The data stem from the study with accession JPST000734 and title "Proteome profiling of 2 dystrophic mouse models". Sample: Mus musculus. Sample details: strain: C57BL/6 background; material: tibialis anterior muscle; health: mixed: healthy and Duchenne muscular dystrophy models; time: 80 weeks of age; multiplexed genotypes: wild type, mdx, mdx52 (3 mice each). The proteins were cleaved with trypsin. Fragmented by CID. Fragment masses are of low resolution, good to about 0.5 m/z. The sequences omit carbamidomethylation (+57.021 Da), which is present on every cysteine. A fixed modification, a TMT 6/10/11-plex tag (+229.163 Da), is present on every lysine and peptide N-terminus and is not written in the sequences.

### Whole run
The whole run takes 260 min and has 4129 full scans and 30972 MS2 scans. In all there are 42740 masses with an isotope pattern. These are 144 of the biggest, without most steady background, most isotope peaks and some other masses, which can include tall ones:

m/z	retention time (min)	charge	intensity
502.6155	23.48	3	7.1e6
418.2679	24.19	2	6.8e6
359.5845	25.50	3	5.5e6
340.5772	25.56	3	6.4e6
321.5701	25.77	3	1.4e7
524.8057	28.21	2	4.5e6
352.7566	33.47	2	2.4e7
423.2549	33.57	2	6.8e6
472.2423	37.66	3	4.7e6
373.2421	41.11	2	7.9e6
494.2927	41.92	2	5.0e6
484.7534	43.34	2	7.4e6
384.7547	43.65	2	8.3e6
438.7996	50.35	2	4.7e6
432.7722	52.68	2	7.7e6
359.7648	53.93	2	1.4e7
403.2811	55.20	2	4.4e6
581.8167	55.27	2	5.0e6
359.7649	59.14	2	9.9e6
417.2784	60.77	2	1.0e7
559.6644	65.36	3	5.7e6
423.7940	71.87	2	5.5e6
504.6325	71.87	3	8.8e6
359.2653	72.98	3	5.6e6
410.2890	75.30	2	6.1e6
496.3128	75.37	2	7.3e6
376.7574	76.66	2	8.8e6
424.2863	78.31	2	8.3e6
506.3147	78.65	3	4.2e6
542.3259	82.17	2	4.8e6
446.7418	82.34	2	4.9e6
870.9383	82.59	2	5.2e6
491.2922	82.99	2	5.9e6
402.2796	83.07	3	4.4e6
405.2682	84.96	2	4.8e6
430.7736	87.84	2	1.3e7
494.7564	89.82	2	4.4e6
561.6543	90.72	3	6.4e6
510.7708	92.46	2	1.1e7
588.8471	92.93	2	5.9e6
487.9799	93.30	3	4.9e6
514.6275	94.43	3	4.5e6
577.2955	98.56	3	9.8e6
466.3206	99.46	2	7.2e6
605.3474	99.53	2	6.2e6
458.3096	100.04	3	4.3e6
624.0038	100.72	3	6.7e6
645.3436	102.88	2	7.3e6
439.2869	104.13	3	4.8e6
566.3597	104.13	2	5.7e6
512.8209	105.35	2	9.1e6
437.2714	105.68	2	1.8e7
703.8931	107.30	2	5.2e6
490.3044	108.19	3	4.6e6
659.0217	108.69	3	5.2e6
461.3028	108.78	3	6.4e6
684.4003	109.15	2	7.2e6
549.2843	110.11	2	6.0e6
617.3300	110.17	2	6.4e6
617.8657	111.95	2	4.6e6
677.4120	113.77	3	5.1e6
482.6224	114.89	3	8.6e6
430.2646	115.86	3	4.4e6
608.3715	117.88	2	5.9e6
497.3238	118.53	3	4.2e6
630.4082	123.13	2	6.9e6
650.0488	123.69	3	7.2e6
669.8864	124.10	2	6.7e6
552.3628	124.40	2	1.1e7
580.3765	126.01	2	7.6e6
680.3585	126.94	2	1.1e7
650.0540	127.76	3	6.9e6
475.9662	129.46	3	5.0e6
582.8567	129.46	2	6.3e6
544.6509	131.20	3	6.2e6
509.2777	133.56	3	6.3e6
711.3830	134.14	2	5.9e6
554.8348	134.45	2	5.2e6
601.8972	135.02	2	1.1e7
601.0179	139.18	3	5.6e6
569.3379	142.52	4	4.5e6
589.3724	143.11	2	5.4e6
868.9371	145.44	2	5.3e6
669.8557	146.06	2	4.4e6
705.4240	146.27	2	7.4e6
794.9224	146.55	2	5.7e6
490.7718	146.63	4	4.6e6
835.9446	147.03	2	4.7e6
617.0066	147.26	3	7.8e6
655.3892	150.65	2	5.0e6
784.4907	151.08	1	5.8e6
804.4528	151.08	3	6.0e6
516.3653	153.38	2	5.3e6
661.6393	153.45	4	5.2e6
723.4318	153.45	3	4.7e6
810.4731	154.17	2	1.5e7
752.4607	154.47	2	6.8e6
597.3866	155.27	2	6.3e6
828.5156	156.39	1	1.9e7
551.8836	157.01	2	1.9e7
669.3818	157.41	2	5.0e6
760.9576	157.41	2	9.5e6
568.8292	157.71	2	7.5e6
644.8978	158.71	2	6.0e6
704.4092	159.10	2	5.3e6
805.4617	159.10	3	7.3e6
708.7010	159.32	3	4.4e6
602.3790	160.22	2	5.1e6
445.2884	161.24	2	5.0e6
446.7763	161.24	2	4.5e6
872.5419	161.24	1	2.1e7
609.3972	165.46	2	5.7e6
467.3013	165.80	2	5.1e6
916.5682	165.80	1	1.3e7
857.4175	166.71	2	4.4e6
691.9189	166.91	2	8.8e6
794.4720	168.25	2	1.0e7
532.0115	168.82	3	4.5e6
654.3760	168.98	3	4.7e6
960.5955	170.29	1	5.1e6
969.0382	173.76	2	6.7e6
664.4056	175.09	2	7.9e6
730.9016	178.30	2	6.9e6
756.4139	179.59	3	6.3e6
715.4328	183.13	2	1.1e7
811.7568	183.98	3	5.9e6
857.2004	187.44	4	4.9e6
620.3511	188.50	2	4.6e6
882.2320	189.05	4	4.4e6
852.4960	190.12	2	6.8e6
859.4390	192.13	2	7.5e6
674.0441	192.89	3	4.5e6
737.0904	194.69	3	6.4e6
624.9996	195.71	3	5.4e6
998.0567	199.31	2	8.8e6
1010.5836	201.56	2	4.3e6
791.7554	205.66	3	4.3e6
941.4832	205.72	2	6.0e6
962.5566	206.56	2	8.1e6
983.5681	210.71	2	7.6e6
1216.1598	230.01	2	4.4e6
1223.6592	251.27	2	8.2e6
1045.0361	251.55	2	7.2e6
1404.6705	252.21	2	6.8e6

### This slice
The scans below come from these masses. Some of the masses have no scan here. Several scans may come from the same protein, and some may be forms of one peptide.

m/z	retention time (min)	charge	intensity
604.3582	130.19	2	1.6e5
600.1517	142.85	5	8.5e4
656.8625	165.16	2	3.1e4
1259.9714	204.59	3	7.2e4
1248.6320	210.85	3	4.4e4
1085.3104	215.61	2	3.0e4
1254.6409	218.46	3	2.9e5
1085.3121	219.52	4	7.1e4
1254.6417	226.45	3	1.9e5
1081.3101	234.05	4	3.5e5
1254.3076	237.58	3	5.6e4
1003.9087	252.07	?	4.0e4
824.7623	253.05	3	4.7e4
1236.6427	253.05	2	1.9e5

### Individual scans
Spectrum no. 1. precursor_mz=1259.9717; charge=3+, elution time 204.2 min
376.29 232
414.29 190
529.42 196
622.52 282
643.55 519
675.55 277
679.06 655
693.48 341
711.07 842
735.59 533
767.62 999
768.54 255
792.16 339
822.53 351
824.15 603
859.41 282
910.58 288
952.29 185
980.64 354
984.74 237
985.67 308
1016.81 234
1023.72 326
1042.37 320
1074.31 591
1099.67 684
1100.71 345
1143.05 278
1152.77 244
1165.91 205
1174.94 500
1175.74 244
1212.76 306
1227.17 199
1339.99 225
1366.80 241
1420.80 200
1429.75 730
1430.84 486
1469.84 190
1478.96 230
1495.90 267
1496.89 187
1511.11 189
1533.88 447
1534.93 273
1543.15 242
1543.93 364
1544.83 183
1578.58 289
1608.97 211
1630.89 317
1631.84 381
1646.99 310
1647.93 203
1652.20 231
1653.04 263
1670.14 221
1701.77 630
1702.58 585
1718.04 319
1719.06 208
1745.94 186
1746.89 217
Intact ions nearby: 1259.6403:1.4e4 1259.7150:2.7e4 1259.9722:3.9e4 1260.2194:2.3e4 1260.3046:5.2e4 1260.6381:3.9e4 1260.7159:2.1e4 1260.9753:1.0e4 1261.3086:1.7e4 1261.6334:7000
First choice: M[Oxidation]KEEEVEALLAGQEDSN[Deamidated]GCINYEAFVK
Confidence in the match: 95%
Source protein: Myosin light chain 1/3, skeletal muscle isoform (Myl1, P05977)
Assigned peaks: 376.29: y1 | 622.52: y3 | 675.55: b7++ or y4-H2O | 693.48: y4 | 711.07: b8++ | 767.62: b9++ | 822.53: y5 | 824.15: b10++ | 859.41: b11++ | 952.29: b13++ | 985.67: y6 | 1016.81: b14++ | 1074.31: b15++ | 1099.67: y7 | 1100.71: y7 isotope | 1174.94: b17++ | 1212.76: y8 | 1339.99: b20++ | 1420.80: b8 | 1429.75: y10 | 1430.84: y10 isotope | 1469.84: b22-H2O++ | 1478.96: b22++ | 1533.88: b9 | 1534.93: b9 isotope | 1543.15: b23++ | 1544.83: y11 | 1631.84: y12 | 1646.99: b10 | 1647.93: b10 isotope | 1652.20: b25++ | 1701.77: b26++ or y26++ | 1718.04: b11 | 1719.06: b11 isotope | 1746.89: y13

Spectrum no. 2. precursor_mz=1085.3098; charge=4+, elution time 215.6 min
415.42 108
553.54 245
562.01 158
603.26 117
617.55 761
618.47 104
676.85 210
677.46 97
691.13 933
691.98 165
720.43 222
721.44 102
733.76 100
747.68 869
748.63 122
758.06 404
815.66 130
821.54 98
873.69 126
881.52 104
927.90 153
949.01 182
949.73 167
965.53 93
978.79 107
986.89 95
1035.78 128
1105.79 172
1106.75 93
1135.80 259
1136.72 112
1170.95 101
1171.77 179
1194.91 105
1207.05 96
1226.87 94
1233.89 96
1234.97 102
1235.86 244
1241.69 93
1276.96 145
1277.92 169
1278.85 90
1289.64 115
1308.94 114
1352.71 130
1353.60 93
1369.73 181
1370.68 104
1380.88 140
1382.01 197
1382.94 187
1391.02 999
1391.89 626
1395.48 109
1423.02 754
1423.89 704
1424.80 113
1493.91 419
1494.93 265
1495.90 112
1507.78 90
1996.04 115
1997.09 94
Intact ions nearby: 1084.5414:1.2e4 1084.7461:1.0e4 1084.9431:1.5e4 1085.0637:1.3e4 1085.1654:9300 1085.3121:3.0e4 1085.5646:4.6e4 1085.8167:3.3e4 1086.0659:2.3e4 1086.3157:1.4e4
First choice: KIEFEQFLPMM[Oxidation]QAISN[Deamidated]NKDQGGYEDFVEGLR
Confidence in the match: 20%
Alternatives: KIEFEQFLPMM[Oxidation]QAISNN[Deamidated]KDQGGYEDFVEGLR [15%]; KIEFEQFLPMM[Oxidation]QAISNNKDQ[Deamidated]GGYEDFVEGLR [10%]; KIEFEQFLPM[Oxidation]MQAISN[Deamidated]NKDQGGYEDFVEGLR [10%]; none of these [45%]
These differ only in where the modification sits.
Source protein: Myosin light chain 1/3, skeletal muscle isoform (Myl1, P05977), if the peptide is right
Assigned peaks under the best match: 415.42: b3++ | 553.54: b5++ | 617.55: b6++ | 691.13: b7++ or y16+++ | 720.43: y6 | 721.44: y6 isotope | 747.68: b8++ | 758.06: y18+++ | 978.79: y15++ | 986.89: y24+++ | 1105.79: b5 | 1106.75: b5 isotope | 1170.95: y28+++ | 1171.77: y19++ | 1226.87: y20-H2O++ | 1233.89: b6 | 1235.86: y20++ | 1241.69: y11 | 1352.71: y12-NH3 or a7 | 1369.73: y12 | 1370.68: y12 isotope | 1380.88: b7 | 1423.02: y23++ | 1493.91: b8 | 1494.93: b8 isotope

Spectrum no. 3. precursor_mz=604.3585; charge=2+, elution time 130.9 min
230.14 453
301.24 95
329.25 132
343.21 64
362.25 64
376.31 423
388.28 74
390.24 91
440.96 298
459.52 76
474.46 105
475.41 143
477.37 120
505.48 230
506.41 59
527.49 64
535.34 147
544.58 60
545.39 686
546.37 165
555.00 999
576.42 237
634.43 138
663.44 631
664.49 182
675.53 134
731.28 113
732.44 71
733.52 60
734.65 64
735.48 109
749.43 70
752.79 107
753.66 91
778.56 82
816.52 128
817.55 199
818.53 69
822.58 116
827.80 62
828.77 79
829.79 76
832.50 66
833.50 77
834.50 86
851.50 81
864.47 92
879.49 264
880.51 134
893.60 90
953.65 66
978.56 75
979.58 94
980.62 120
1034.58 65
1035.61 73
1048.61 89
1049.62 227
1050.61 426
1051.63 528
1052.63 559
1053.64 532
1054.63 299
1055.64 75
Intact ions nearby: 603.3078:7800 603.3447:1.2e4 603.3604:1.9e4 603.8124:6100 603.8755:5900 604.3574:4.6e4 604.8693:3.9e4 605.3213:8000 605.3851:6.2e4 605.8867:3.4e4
First choice: IMAEGTK
Confidence in the match: 90%
Source protein: Retinoblastoma-like protein 1 (Rbl1, Q64701)
Assigned peaks: 343.21: b1 | 376.31: y1 | 474.46: b2 | 477.37: y2 | 527.49: b3-H2O | 545.39: b3 | 546.37: b3 isotope | 663.44: y4 | 664.49: y4 isotope | 731.28: b5 | 734.65: y5 | 832.50: b6

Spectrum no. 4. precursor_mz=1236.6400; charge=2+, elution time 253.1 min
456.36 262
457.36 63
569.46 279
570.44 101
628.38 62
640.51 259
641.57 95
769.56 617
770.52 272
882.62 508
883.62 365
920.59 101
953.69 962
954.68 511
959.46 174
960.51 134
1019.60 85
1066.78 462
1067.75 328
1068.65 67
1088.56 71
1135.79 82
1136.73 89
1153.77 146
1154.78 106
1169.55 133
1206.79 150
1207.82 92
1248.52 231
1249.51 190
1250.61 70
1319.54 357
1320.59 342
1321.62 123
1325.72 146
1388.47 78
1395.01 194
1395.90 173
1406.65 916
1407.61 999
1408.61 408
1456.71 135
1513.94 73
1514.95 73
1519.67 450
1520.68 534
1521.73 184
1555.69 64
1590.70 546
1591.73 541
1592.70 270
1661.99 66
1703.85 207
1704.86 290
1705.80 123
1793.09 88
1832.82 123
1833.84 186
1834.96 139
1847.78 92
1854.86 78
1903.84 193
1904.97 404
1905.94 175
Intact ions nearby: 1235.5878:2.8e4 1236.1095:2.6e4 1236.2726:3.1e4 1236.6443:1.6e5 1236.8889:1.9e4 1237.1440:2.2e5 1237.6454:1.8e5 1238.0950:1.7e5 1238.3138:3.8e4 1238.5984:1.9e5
First choice: LLIAELAISACEFMFEETR
Confidence in the match: 99%
Source protein: Long-chain specific acyl-CoA dehydrogenase, mitochondrial (Acadl, P51174)
Assigned peaks: 456.36: b2 | 457.36: b2 isotope | 569.46: b3 | 570.44: b3 isotope | 640.51: b4 | 641.57: b4 isotope | 769.56: b5 | 770.52: b5 isotope | 882.62: b6 | 883.62: b6 isotope | 953.69: b7 | 954.68: b7 isotope | 959.46: y7 | 960.51: y7 isotope | 1066.78: b8 | 1067.75: b8 isotope | 1088.56: y8 | 1135.79: b9-H2O | 1153.77: b9 | 1154.78: b9 isotope | 1206.79: b10-H2O | 1207.82: b10-H2O isotope | 1248.52: y9 | 1249.51: y9 isotope | 1319.54: y10 | 1320.59: y10 isotope | 1388.47: y11-H2O | 1406.65: y11 | 1407.61: y11 isotope | 1513.94: b12 | 1514.95: b12 isotope | 1519.67: y12 | 1590.70: y13 | 1591.73: y13 isotope | 1703.85: y14 | 1832.82: y15 | 1903.84: y16

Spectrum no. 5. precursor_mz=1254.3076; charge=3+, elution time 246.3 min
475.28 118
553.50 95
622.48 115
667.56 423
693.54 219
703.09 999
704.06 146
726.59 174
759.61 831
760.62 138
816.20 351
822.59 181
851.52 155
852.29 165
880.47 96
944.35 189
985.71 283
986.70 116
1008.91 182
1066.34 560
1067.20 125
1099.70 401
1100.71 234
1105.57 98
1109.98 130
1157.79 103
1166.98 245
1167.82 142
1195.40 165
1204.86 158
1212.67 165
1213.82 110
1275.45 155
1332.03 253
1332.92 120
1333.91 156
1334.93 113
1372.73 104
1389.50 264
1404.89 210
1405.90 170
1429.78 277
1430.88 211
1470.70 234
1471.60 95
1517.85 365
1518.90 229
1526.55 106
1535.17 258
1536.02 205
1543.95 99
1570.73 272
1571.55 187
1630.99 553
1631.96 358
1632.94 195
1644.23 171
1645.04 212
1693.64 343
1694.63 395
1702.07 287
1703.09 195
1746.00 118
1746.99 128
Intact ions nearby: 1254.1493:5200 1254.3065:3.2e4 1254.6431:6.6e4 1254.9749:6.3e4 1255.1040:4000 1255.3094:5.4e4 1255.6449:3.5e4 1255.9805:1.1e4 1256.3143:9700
Compared with scan 1, this peptide measures about 16.99 Da lighter. Recurring here: scan 1's y3, y4, y5, y6, y7, y8 and y10. Moved by the same mass, divided by the ion's charge: that scan's b9++ to 759.61, b22++ to 1470.70.
First choice: MKEEEVEALLAGQEDSNGCINYEAFVK
Confidence in the match: 99%
Source protein: Myosin light chain 1/3, skeletal muscle isoform (Myl1, P05977)
Assigned peaks: 553.50: b5++ | 622.48: y3 | 667.56: b7++ | 693.54: y4 | 703.09: b8++ | 759.61: b9++ | 816.20: b10++ or y12++ | 822.59: y5 | 851.52: b11++ | 944.35: b13++ | 985.71: y6 | 986.70: y6 isotope | 1008.91: b14++ | 1066.34: b15++ or y17++ | 1099.70: y7 | 1100.71: y7 isotope | 1105.57: b5 | 1109.98: b16++ | 1157.79: b17-H2O++ | 1166.98: b17++ | 1195.40: b18++ | 1204.86: b6 | 1212.67: y8 | 1213.82: y8 isotope | 1275.45: b19++ | 1332.03: b20++ | 1333.91: b7 | 1334.93: b7 isotope | 1372.73: y9 | 1404.89: b8 | 1405.90: b8 isotope | 1429.78: y10 | 1430.88: y10 isotope | 1470.70: b22++ | 1517.85: b9 | 1518.90: b9 isotope | 1535.17: b23++ | 1543.95: y11 | 1630.99: b10 or y12 | 1693.64: b26++ | 1702.07: b11 | 1703.09: b11 isotope | 1746.00: y13 | 1746.99: y13 isotope

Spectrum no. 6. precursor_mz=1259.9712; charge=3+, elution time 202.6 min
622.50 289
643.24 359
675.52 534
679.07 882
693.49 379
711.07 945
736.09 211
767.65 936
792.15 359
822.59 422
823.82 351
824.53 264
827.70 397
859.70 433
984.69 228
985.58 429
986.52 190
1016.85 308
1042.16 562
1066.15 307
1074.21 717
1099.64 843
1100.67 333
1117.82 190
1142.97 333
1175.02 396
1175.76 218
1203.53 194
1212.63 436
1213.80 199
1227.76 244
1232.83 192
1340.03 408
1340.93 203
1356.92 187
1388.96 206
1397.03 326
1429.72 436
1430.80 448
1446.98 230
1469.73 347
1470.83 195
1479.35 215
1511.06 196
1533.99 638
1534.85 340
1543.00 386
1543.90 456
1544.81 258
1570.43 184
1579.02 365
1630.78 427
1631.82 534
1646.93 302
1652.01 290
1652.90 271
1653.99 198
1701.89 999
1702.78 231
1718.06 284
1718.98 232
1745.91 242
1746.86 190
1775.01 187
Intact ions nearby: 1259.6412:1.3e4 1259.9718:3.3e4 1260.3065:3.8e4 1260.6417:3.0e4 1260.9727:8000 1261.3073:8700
The same precursor as scan 1, but 2 min earlier. Shared peaks include that scan's y4, y5, y6, y7, y8, y10, y11 and y12.
First choice: M[Oxidation]KEEEVEALLAGQEDSN[Deamidated]GCINYEAFVK
Confidence in the match: 95%
Source protein: Myosin light chain 1/3, skeletal muscle isoform (Myl1, P05977)
Assigned peaks: 622.50: y3 | 675.52: b7++ or y4-H2O | 693.49: y4 | 711.07: b8++ | 767.65: b9++ | 822.59: y5 | 859.70: b11++ | 985.58: y6 | 986.52: y6 isotope | 1016.85: b14++ | 1074.21: b15++ | 1099.64: y7 | 1100.67: y7 isotope | 1117.82: b16++ | 1175.02: b17++ | 1203.53: b18++ | 1212.63: y8 | 1213.80: y8 isotope | 1340.03: b20++ | 1397.03: b21++ | 1429.72: y10 | 1430.80: y10 isotope | 1533.99: b9 | 1534.85: b9 isotope | 1544.81: y11 | 1579.02: b24++ | 1631.82: y12 | 1646.93: b10 | 1718.06: b11 | 1718.98: b11 isotope | 1775.01: b12

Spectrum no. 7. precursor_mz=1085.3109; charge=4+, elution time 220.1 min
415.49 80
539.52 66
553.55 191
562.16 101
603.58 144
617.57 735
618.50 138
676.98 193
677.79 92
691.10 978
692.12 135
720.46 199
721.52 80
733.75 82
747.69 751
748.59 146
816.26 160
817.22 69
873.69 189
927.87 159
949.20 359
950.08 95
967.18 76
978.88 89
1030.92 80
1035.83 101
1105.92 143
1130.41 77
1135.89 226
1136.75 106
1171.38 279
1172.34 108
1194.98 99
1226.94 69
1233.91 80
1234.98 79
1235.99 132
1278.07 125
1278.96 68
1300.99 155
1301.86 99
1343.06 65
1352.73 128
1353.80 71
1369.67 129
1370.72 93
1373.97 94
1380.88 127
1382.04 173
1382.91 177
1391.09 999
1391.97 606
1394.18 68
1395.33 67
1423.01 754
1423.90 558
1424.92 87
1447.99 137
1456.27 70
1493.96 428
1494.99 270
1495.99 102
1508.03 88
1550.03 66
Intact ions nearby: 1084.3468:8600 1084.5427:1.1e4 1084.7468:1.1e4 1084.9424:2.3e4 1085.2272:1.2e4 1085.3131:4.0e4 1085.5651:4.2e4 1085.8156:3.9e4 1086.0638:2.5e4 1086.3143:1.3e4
First choice: KIEFEQFLPM[Oxidation]MQAISNNKDQGGYEDFVEGLR with an M+1 precursor
Confidence in the match: 30%
Alternatives: KIEFEQFLPM[Oxidation]MQAISNN[Deamidated]KDQGGYEDFVEGLR [25%]; KIEFEQFLPM[Oxidation]MQAISN[Deamidated]NKDQGGYEDFVEGLR [20%]; KIEFEQFLPM[Oxidation]MQAISNNKDQ[Deamidated]GGYEDFVEGLR [5%]; none of these [20%]
Source protein: Myosin light chain 1/3, skeletal muscle isoform (Myl1, P05977)
Assigned peaks under the best match: 415.49: b3++ | 553.55: b5++ | 617.57: b6++ | 691.10: b7++ or y16+++ | 720.46: y6 | 721.52: y6 isotope | 747.69: b8++ | 949.20: y23+++ | 978.88: y15++ | 1035.83: y16++ or y25+++ | 1105.92: b5 | 1135.89: y18++ | 1171.38: y19++ | 1233.91: b6 | 1300.99: y21++ | 1352.73: y12-NH3 or a7 | 1369.67: y12 | 1370.72: y12 isotope | 1380.88: b7 | 1423.01: y23++ | 1493.96: b8 | 1494.99: b8 isotope

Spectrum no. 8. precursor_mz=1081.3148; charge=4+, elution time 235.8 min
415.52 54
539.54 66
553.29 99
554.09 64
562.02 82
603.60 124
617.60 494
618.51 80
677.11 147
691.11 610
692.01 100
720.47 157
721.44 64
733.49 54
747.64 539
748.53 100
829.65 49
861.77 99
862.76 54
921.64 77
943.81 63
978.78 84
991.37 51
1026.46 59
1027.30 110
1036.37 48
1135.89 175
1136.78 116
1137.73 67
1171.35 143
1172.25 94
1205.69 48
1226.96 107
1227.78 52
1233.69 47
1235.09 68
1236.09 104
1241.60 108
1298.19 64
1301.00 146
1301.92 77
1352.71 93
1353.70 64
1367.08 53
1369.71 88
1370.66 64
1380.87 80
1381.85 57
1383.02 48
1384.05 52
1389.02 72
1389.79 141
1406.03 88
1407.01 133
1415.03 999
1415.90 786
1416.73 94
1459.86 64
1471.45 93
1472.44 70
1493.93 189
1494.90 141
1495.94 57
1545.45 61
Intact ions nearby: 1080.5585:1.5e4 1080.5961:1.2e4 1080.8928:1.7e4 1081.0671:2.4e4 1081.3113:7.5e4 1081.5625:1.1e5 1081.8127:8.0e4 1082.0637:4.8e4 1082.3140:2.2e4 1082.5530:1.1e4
First choice: KIEFEQFLPMMQAISNNKDQGGYEDFVEGLR with an M+1 precursor
Confidence in the match: 50%
Alternatives: KIEFEQFLPMMQAISNN[Deamidated]KDQGGYEDFVEGLR [15%]; KIEFEQFLPMMQAISN[Deamidated]NKDQGGYEDFVEGLR [10%]; KIEFEQFLPMMQAISNNKDQ[Deamidated]GGYEDFVEGLR [10%]; none of these [15%]
Source protein: Myosin light chain 1/3, skeletal muscle isoform (Myl1, P05977)
Assigned peaks under the best match: 415.52: b3++ | 553.29: b5++ | 617.60: b6++ | 691.11: b7++ or y16+++ | 720.47: y6 | 721.44: y6 isotope | 747.64: b8++ | 829.65: b3 | 861.77: b10++ or y21-H2O+++ | 921.64: y14++ | 978.78: y15++ | 991.37: b12++ | 1135.89: y18++ | 1171.35: y19++ | 1233.69: b6 | 1235.09: y20++ | 1241.60: y11 | 1301.00: y21++ | 1352.71: y12-NH3 or a7 | 1369.71: y12 | 1370.66: y12 isotope | 1380.87: b7 | 1381.85: b7 isotope | 1415.03: y23++ | 1471.45: y24++ | 1493.93: b8 | 1494.90: b8 isotope

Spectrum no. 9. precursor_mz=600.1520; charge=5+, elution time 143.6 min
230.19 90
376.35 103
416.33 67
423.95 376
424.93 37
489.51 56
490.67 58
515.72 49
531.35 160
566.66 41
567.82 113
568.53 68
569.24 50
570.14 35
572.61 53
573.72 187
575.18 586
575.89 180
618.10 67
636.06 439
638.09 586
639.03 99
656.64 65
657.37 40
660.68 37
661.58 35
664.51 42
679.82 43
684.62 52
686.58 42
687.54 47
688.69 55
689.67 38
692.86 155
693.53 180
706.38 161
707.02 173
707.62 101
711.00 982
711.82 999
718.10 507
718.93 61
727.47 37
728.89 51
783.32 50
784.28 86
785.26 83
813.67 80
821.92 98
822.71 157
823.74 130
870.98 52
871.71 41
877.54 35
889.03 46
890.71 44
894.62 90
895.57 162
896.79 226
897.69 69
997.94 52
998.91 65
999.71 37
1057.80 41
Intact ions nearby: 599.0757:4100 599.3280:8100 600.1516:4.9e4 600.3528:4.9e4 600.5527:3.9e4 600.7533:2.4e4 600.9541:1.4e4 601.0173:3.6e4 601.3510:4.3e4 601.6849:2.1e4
First choice: unassigned

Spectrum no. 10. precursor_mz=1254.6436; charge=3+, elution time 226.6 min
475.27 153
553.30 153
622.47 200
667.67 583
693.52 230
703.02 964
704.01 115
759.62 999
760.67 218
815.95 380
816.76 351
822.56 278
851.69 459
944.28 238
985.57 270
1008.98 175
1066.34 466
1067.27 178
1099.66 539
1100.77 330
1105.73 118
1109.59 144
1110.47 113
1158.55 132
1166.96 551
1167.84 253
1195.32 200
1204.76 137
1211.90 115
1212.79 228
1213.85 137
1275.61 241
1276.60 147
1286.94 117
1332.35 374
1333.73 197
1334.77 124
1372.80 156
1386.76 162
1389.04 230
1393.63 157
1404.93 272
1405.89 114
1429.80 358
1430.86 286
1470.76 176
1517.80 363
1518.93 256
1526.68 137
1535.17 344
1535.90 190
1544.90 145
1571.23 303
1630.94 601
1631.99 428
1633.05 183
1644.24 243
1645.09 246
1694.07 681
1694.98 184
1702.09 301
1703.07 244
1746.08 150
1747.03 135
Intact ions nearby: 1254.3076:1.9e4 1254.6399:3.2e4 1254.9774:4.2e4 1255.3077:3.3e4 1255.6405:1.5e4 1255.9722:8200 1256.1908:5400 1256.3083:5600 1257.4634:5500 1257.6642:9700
Relative to scan 5, this peptide measures about 1.01 Da heavier. Shared peaks include that scan's y3, y4, y5, y6, y7, y8, y9 and y10.
First choice: MKEEEVEALLAGQEDSN[Deamidated]GCINYEAFVK
Confidence in the match: 99%
Source protein: Myosin light chain 1/3, skeletal muscle isoform (Myl1, P05977)
Assigned peaks: 475.27: y2 | 553.30: b5++ | 622.47: y3 | 667.67: b7++ | 693.52: y4 | 703.02: b8++ | 759.62: b9++ | 815.95: b10++ | 822.56: y5 | 851.69: b11++ | 944.28: b13++ | 985.57: y6 | 1008.98: b14++ | 1066.34: b15++ | 1099.66: y7 | 1100.77: y7 isotope | 1105.73: b5 | 1109.59: b16++ | 1166.96: b17++ | 1204.76: b6 | 1212.79: y8 | 1213.85: y8 isotope | 1275.61: b19++ | 1332.35: b20++ | 1333.73: b7 | 1334.77: b7 isotope | 1372.80: y9 | 1386.76: b8-H2O | 1389.04: b21++ | 1393.63: y23++ | 1404.93: b8 | 1405.89: b8 isotope | 1429.80: y10 | 1430.86: y10 isotope | 1470.76: b22++ | 1517.80: b9 | 1518.93: b9 isotope | 1535.17: b23++ | 1544.90: y11 | 1571.23: b24++ | 1630.94: b10 | 1644.24: b25++ | 1694.07: b26++ | 1702.09: b11 | 1703.07: b11 isotope

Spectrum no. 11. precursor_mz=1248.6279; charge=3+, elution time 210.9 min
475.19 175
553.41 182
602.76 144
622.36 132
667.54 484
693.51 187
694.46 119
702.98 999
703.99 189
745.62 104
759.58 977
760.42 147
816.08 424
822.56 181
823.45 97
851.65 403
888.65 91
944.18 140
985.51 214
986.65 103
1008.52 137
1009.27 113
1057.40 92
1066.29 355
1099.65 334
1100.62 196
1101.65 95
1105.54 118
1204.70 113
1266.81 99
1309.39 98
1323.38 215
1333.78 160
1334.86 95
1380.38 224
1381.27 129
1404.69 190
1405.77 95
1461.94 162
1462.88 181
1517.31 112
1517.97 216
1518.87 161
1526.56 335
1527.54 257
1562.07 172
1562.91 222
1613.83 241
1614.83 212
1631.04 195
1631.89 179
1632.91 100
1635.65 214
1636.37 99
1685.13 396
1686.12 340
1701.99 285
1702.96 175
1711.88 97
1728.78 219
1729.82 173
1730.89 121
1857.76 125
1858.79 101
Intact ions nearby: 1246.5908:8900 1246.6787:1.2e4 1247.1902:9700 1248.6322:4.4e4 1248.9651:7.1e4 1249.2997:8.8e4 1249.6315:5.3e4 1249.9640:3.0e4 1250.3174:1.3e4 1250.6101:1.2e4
Relative to scan 5, this peptide measures about 17.04 Da lighter. Recurring here: scan 5's b11++, b13++, b14++, y3, y4, y5, y6 and y7. Moved by the same mass, divided by the ion's charge: scan 5's b19++ to 1266.81, b20++ to 1323.38, b22++ to 1461.94, b26++ to 1685.13, y13 to 1728.78.
First choice: MKEEEVEALLAGQEDSN[Ammonia-loss]GCINYEAFVK
Confidence in the match: 70%
Alternatives: none of these [30%]
Source protein: Myosin light chain 1/3, skeletal muscle isoform (Myl1, P05977), if the peptide is right
Assigned peaks: 475.19: y2 | 553.41: b5++ | 622.36: y3 | 667.54: b7++ | 693.51: y4 | 702.98: b8++ | 759.58: b9++ | 816.08: b10++ | 822.56: y5 | 823.45: y5 isotope | 851.65: b11++ | 944.18: b13++ | 985.51: y6 | 986.65: y6 isotope | 1008.52: b14++ | 1057.40: y17++ or b15-H2O++ | 1066.29: b15++ | 1099.65: y7 | 1100.62: y7 isotope | 1105.54: b5 | 1204.70: b6 | 1266.81: b19++ | 1323.38: b20++ | 1333.78: b7 | 1334.86: b7 isotope | 1380.38: b21++ | 1404.69: b8 | 1405.77: b8 isotope | 1461.94: b22++ | 1517.31: b23-H2O++ | 1526.56: b23++ or y11 | 1562.07: b24++ | 1613.83: y12 | 1614.83: y12 isotope | 1631.04: b10 | 1631.89: b10 isotope | 1635.65: b25++ | 1685.13: b26++ | 1701.99: b11 | 1702.96: b11 isotope | 1728.78: y13 | 1729.82: y13 isotope | 1857.76: y14 | 1858.79: y14 isotope

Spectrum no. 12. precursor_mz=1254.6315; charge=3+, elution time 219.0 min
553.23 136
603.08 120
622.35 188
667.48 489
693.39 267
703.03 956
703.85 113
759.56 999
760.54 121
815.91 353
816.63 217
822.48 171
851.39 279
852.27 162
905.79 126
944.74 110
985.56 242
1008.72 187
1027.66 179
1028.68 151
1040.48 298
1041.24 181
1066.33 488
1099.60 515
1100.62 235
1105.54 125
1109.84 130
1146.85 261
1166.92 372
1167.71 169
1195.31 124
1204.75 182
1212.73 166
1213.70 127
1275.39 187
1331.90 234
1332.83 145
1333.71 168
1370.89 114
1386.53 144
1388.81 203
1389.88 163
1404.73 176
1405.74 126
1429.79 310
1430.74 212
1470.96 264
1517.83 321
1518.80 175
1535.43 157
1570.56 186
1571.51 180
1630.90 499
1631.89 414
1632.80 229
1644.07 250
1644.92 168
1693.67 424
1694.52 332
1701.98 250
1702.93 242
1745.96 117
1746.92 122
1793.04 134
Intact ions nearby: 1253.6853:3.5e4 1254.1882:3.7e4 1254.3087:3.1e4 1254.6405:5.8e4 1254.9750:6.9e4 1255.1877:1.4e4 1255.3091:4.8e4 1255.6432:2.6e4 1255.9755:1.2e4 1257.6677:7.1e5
Same precursor as scan 10, but 8 min earlier. Recurring here: that scan's b26++, y3, y4, y5, y6, y7, y8 and y10.
First choice: MKEEEVEALLAGQEDSN[Deamidated]GCINYEAFVK
Confidence in the match: 85%
Alternatives: none of these [15%]
Source protein: Myosin light chain 1/3, skeletal muscle isoform (Myl1, P05977)
Assigned peaks: 553.23: b5++ | 603.08: b6++ | 622.35: y3 | 667.48: b7++ | 693.39: y4 | 703.03: b8++ | 759.56: b9++ | 815.91: b10++ | 822.48: y5 | 851.39: b11++ | 985.56: y6 | 1008.72: b14++ | 1066.33: b15++ or y17++ | 1099.60: y7 | 1100.62: y7 isotope | 1105.54: b5 | 1109.84: b16++ | 1166.92: b17++ | 1204.75: b6 | 1212.73: y8 | 1213.70: y8 isotope | 1333.71: b7 | 1404.73: b8 | 1405.74: b8 isotope | 1429.79: y10 | 1430.74: y10 isotope | 1470.96: b22++ | 1517.83: b9 | 1518.80: b9 isotope | 1535.43: b23++ | 1630.90: b10 | 1693.67: b26++ | 1701.98: b11 | 1702.93: b11 isotope

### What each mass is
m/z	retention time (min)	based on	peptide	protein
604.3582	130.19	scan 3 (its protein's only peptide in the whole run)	IMAEGTK	Rbl1 (rests on one peptide)
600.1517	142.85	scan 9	unassigned	-
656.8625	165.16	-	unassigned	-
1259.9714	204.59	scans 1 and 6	M[Oxidation]KEEEVEALLAGQEDSN[Deamidated]GCINYEAFVK	Myl1
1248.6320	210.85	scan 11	MKEEEVEALLAGQEDSN[Ammonia-loss]GCINYEAFVK (uncertain)	Myl1, if the peptide is right
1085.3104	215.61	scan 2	KIEFEQFLPMM[Oxidation]QAISN[Deamidated]NKDQGGYEDFVEGLR (only a guess)	Myl1, if the peptide is right
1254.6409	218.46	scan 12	MKEEEVEALLAGQEDSN[Deamidated]GCINYEAFVK	Myl1
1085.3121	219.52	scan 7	KIEFEQFLPM[Oxidation]MQAISNNKDQGGYEDFVEGLR with an M+1 precursor (modification uncertain)	Myl1
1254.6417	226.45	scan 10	MKEEEVEALLAGQEDSN[Deamidated]GCINYEAFVK	Myl1
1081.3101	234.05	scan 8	KIEFEQFLPMMQAISNNKDQGGYEDFVEGLR with an M+1 precursor (modification uncertain)	Myl1
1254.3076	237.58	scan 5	MKEEEVEALLAGQEDSNGCINYEAFVK	Myl1
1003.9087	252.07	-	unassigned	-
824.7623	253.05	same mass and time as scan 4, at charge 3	LLIAELAISACEFMFEETR	Acadl
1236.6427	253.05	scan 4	LLIAELAISACEFMFEETR	Acadl

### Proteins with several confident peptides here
- Scans 1, 5, 6, 7, 8, 10 and 12: 2 peptides of Myosin light chain 1/3, skeletal muscle isoform (Myl1, P05977). These scans cover residues 101-131 and 157-183 of its 188 residues. Scans 2 and 11 may belong here too.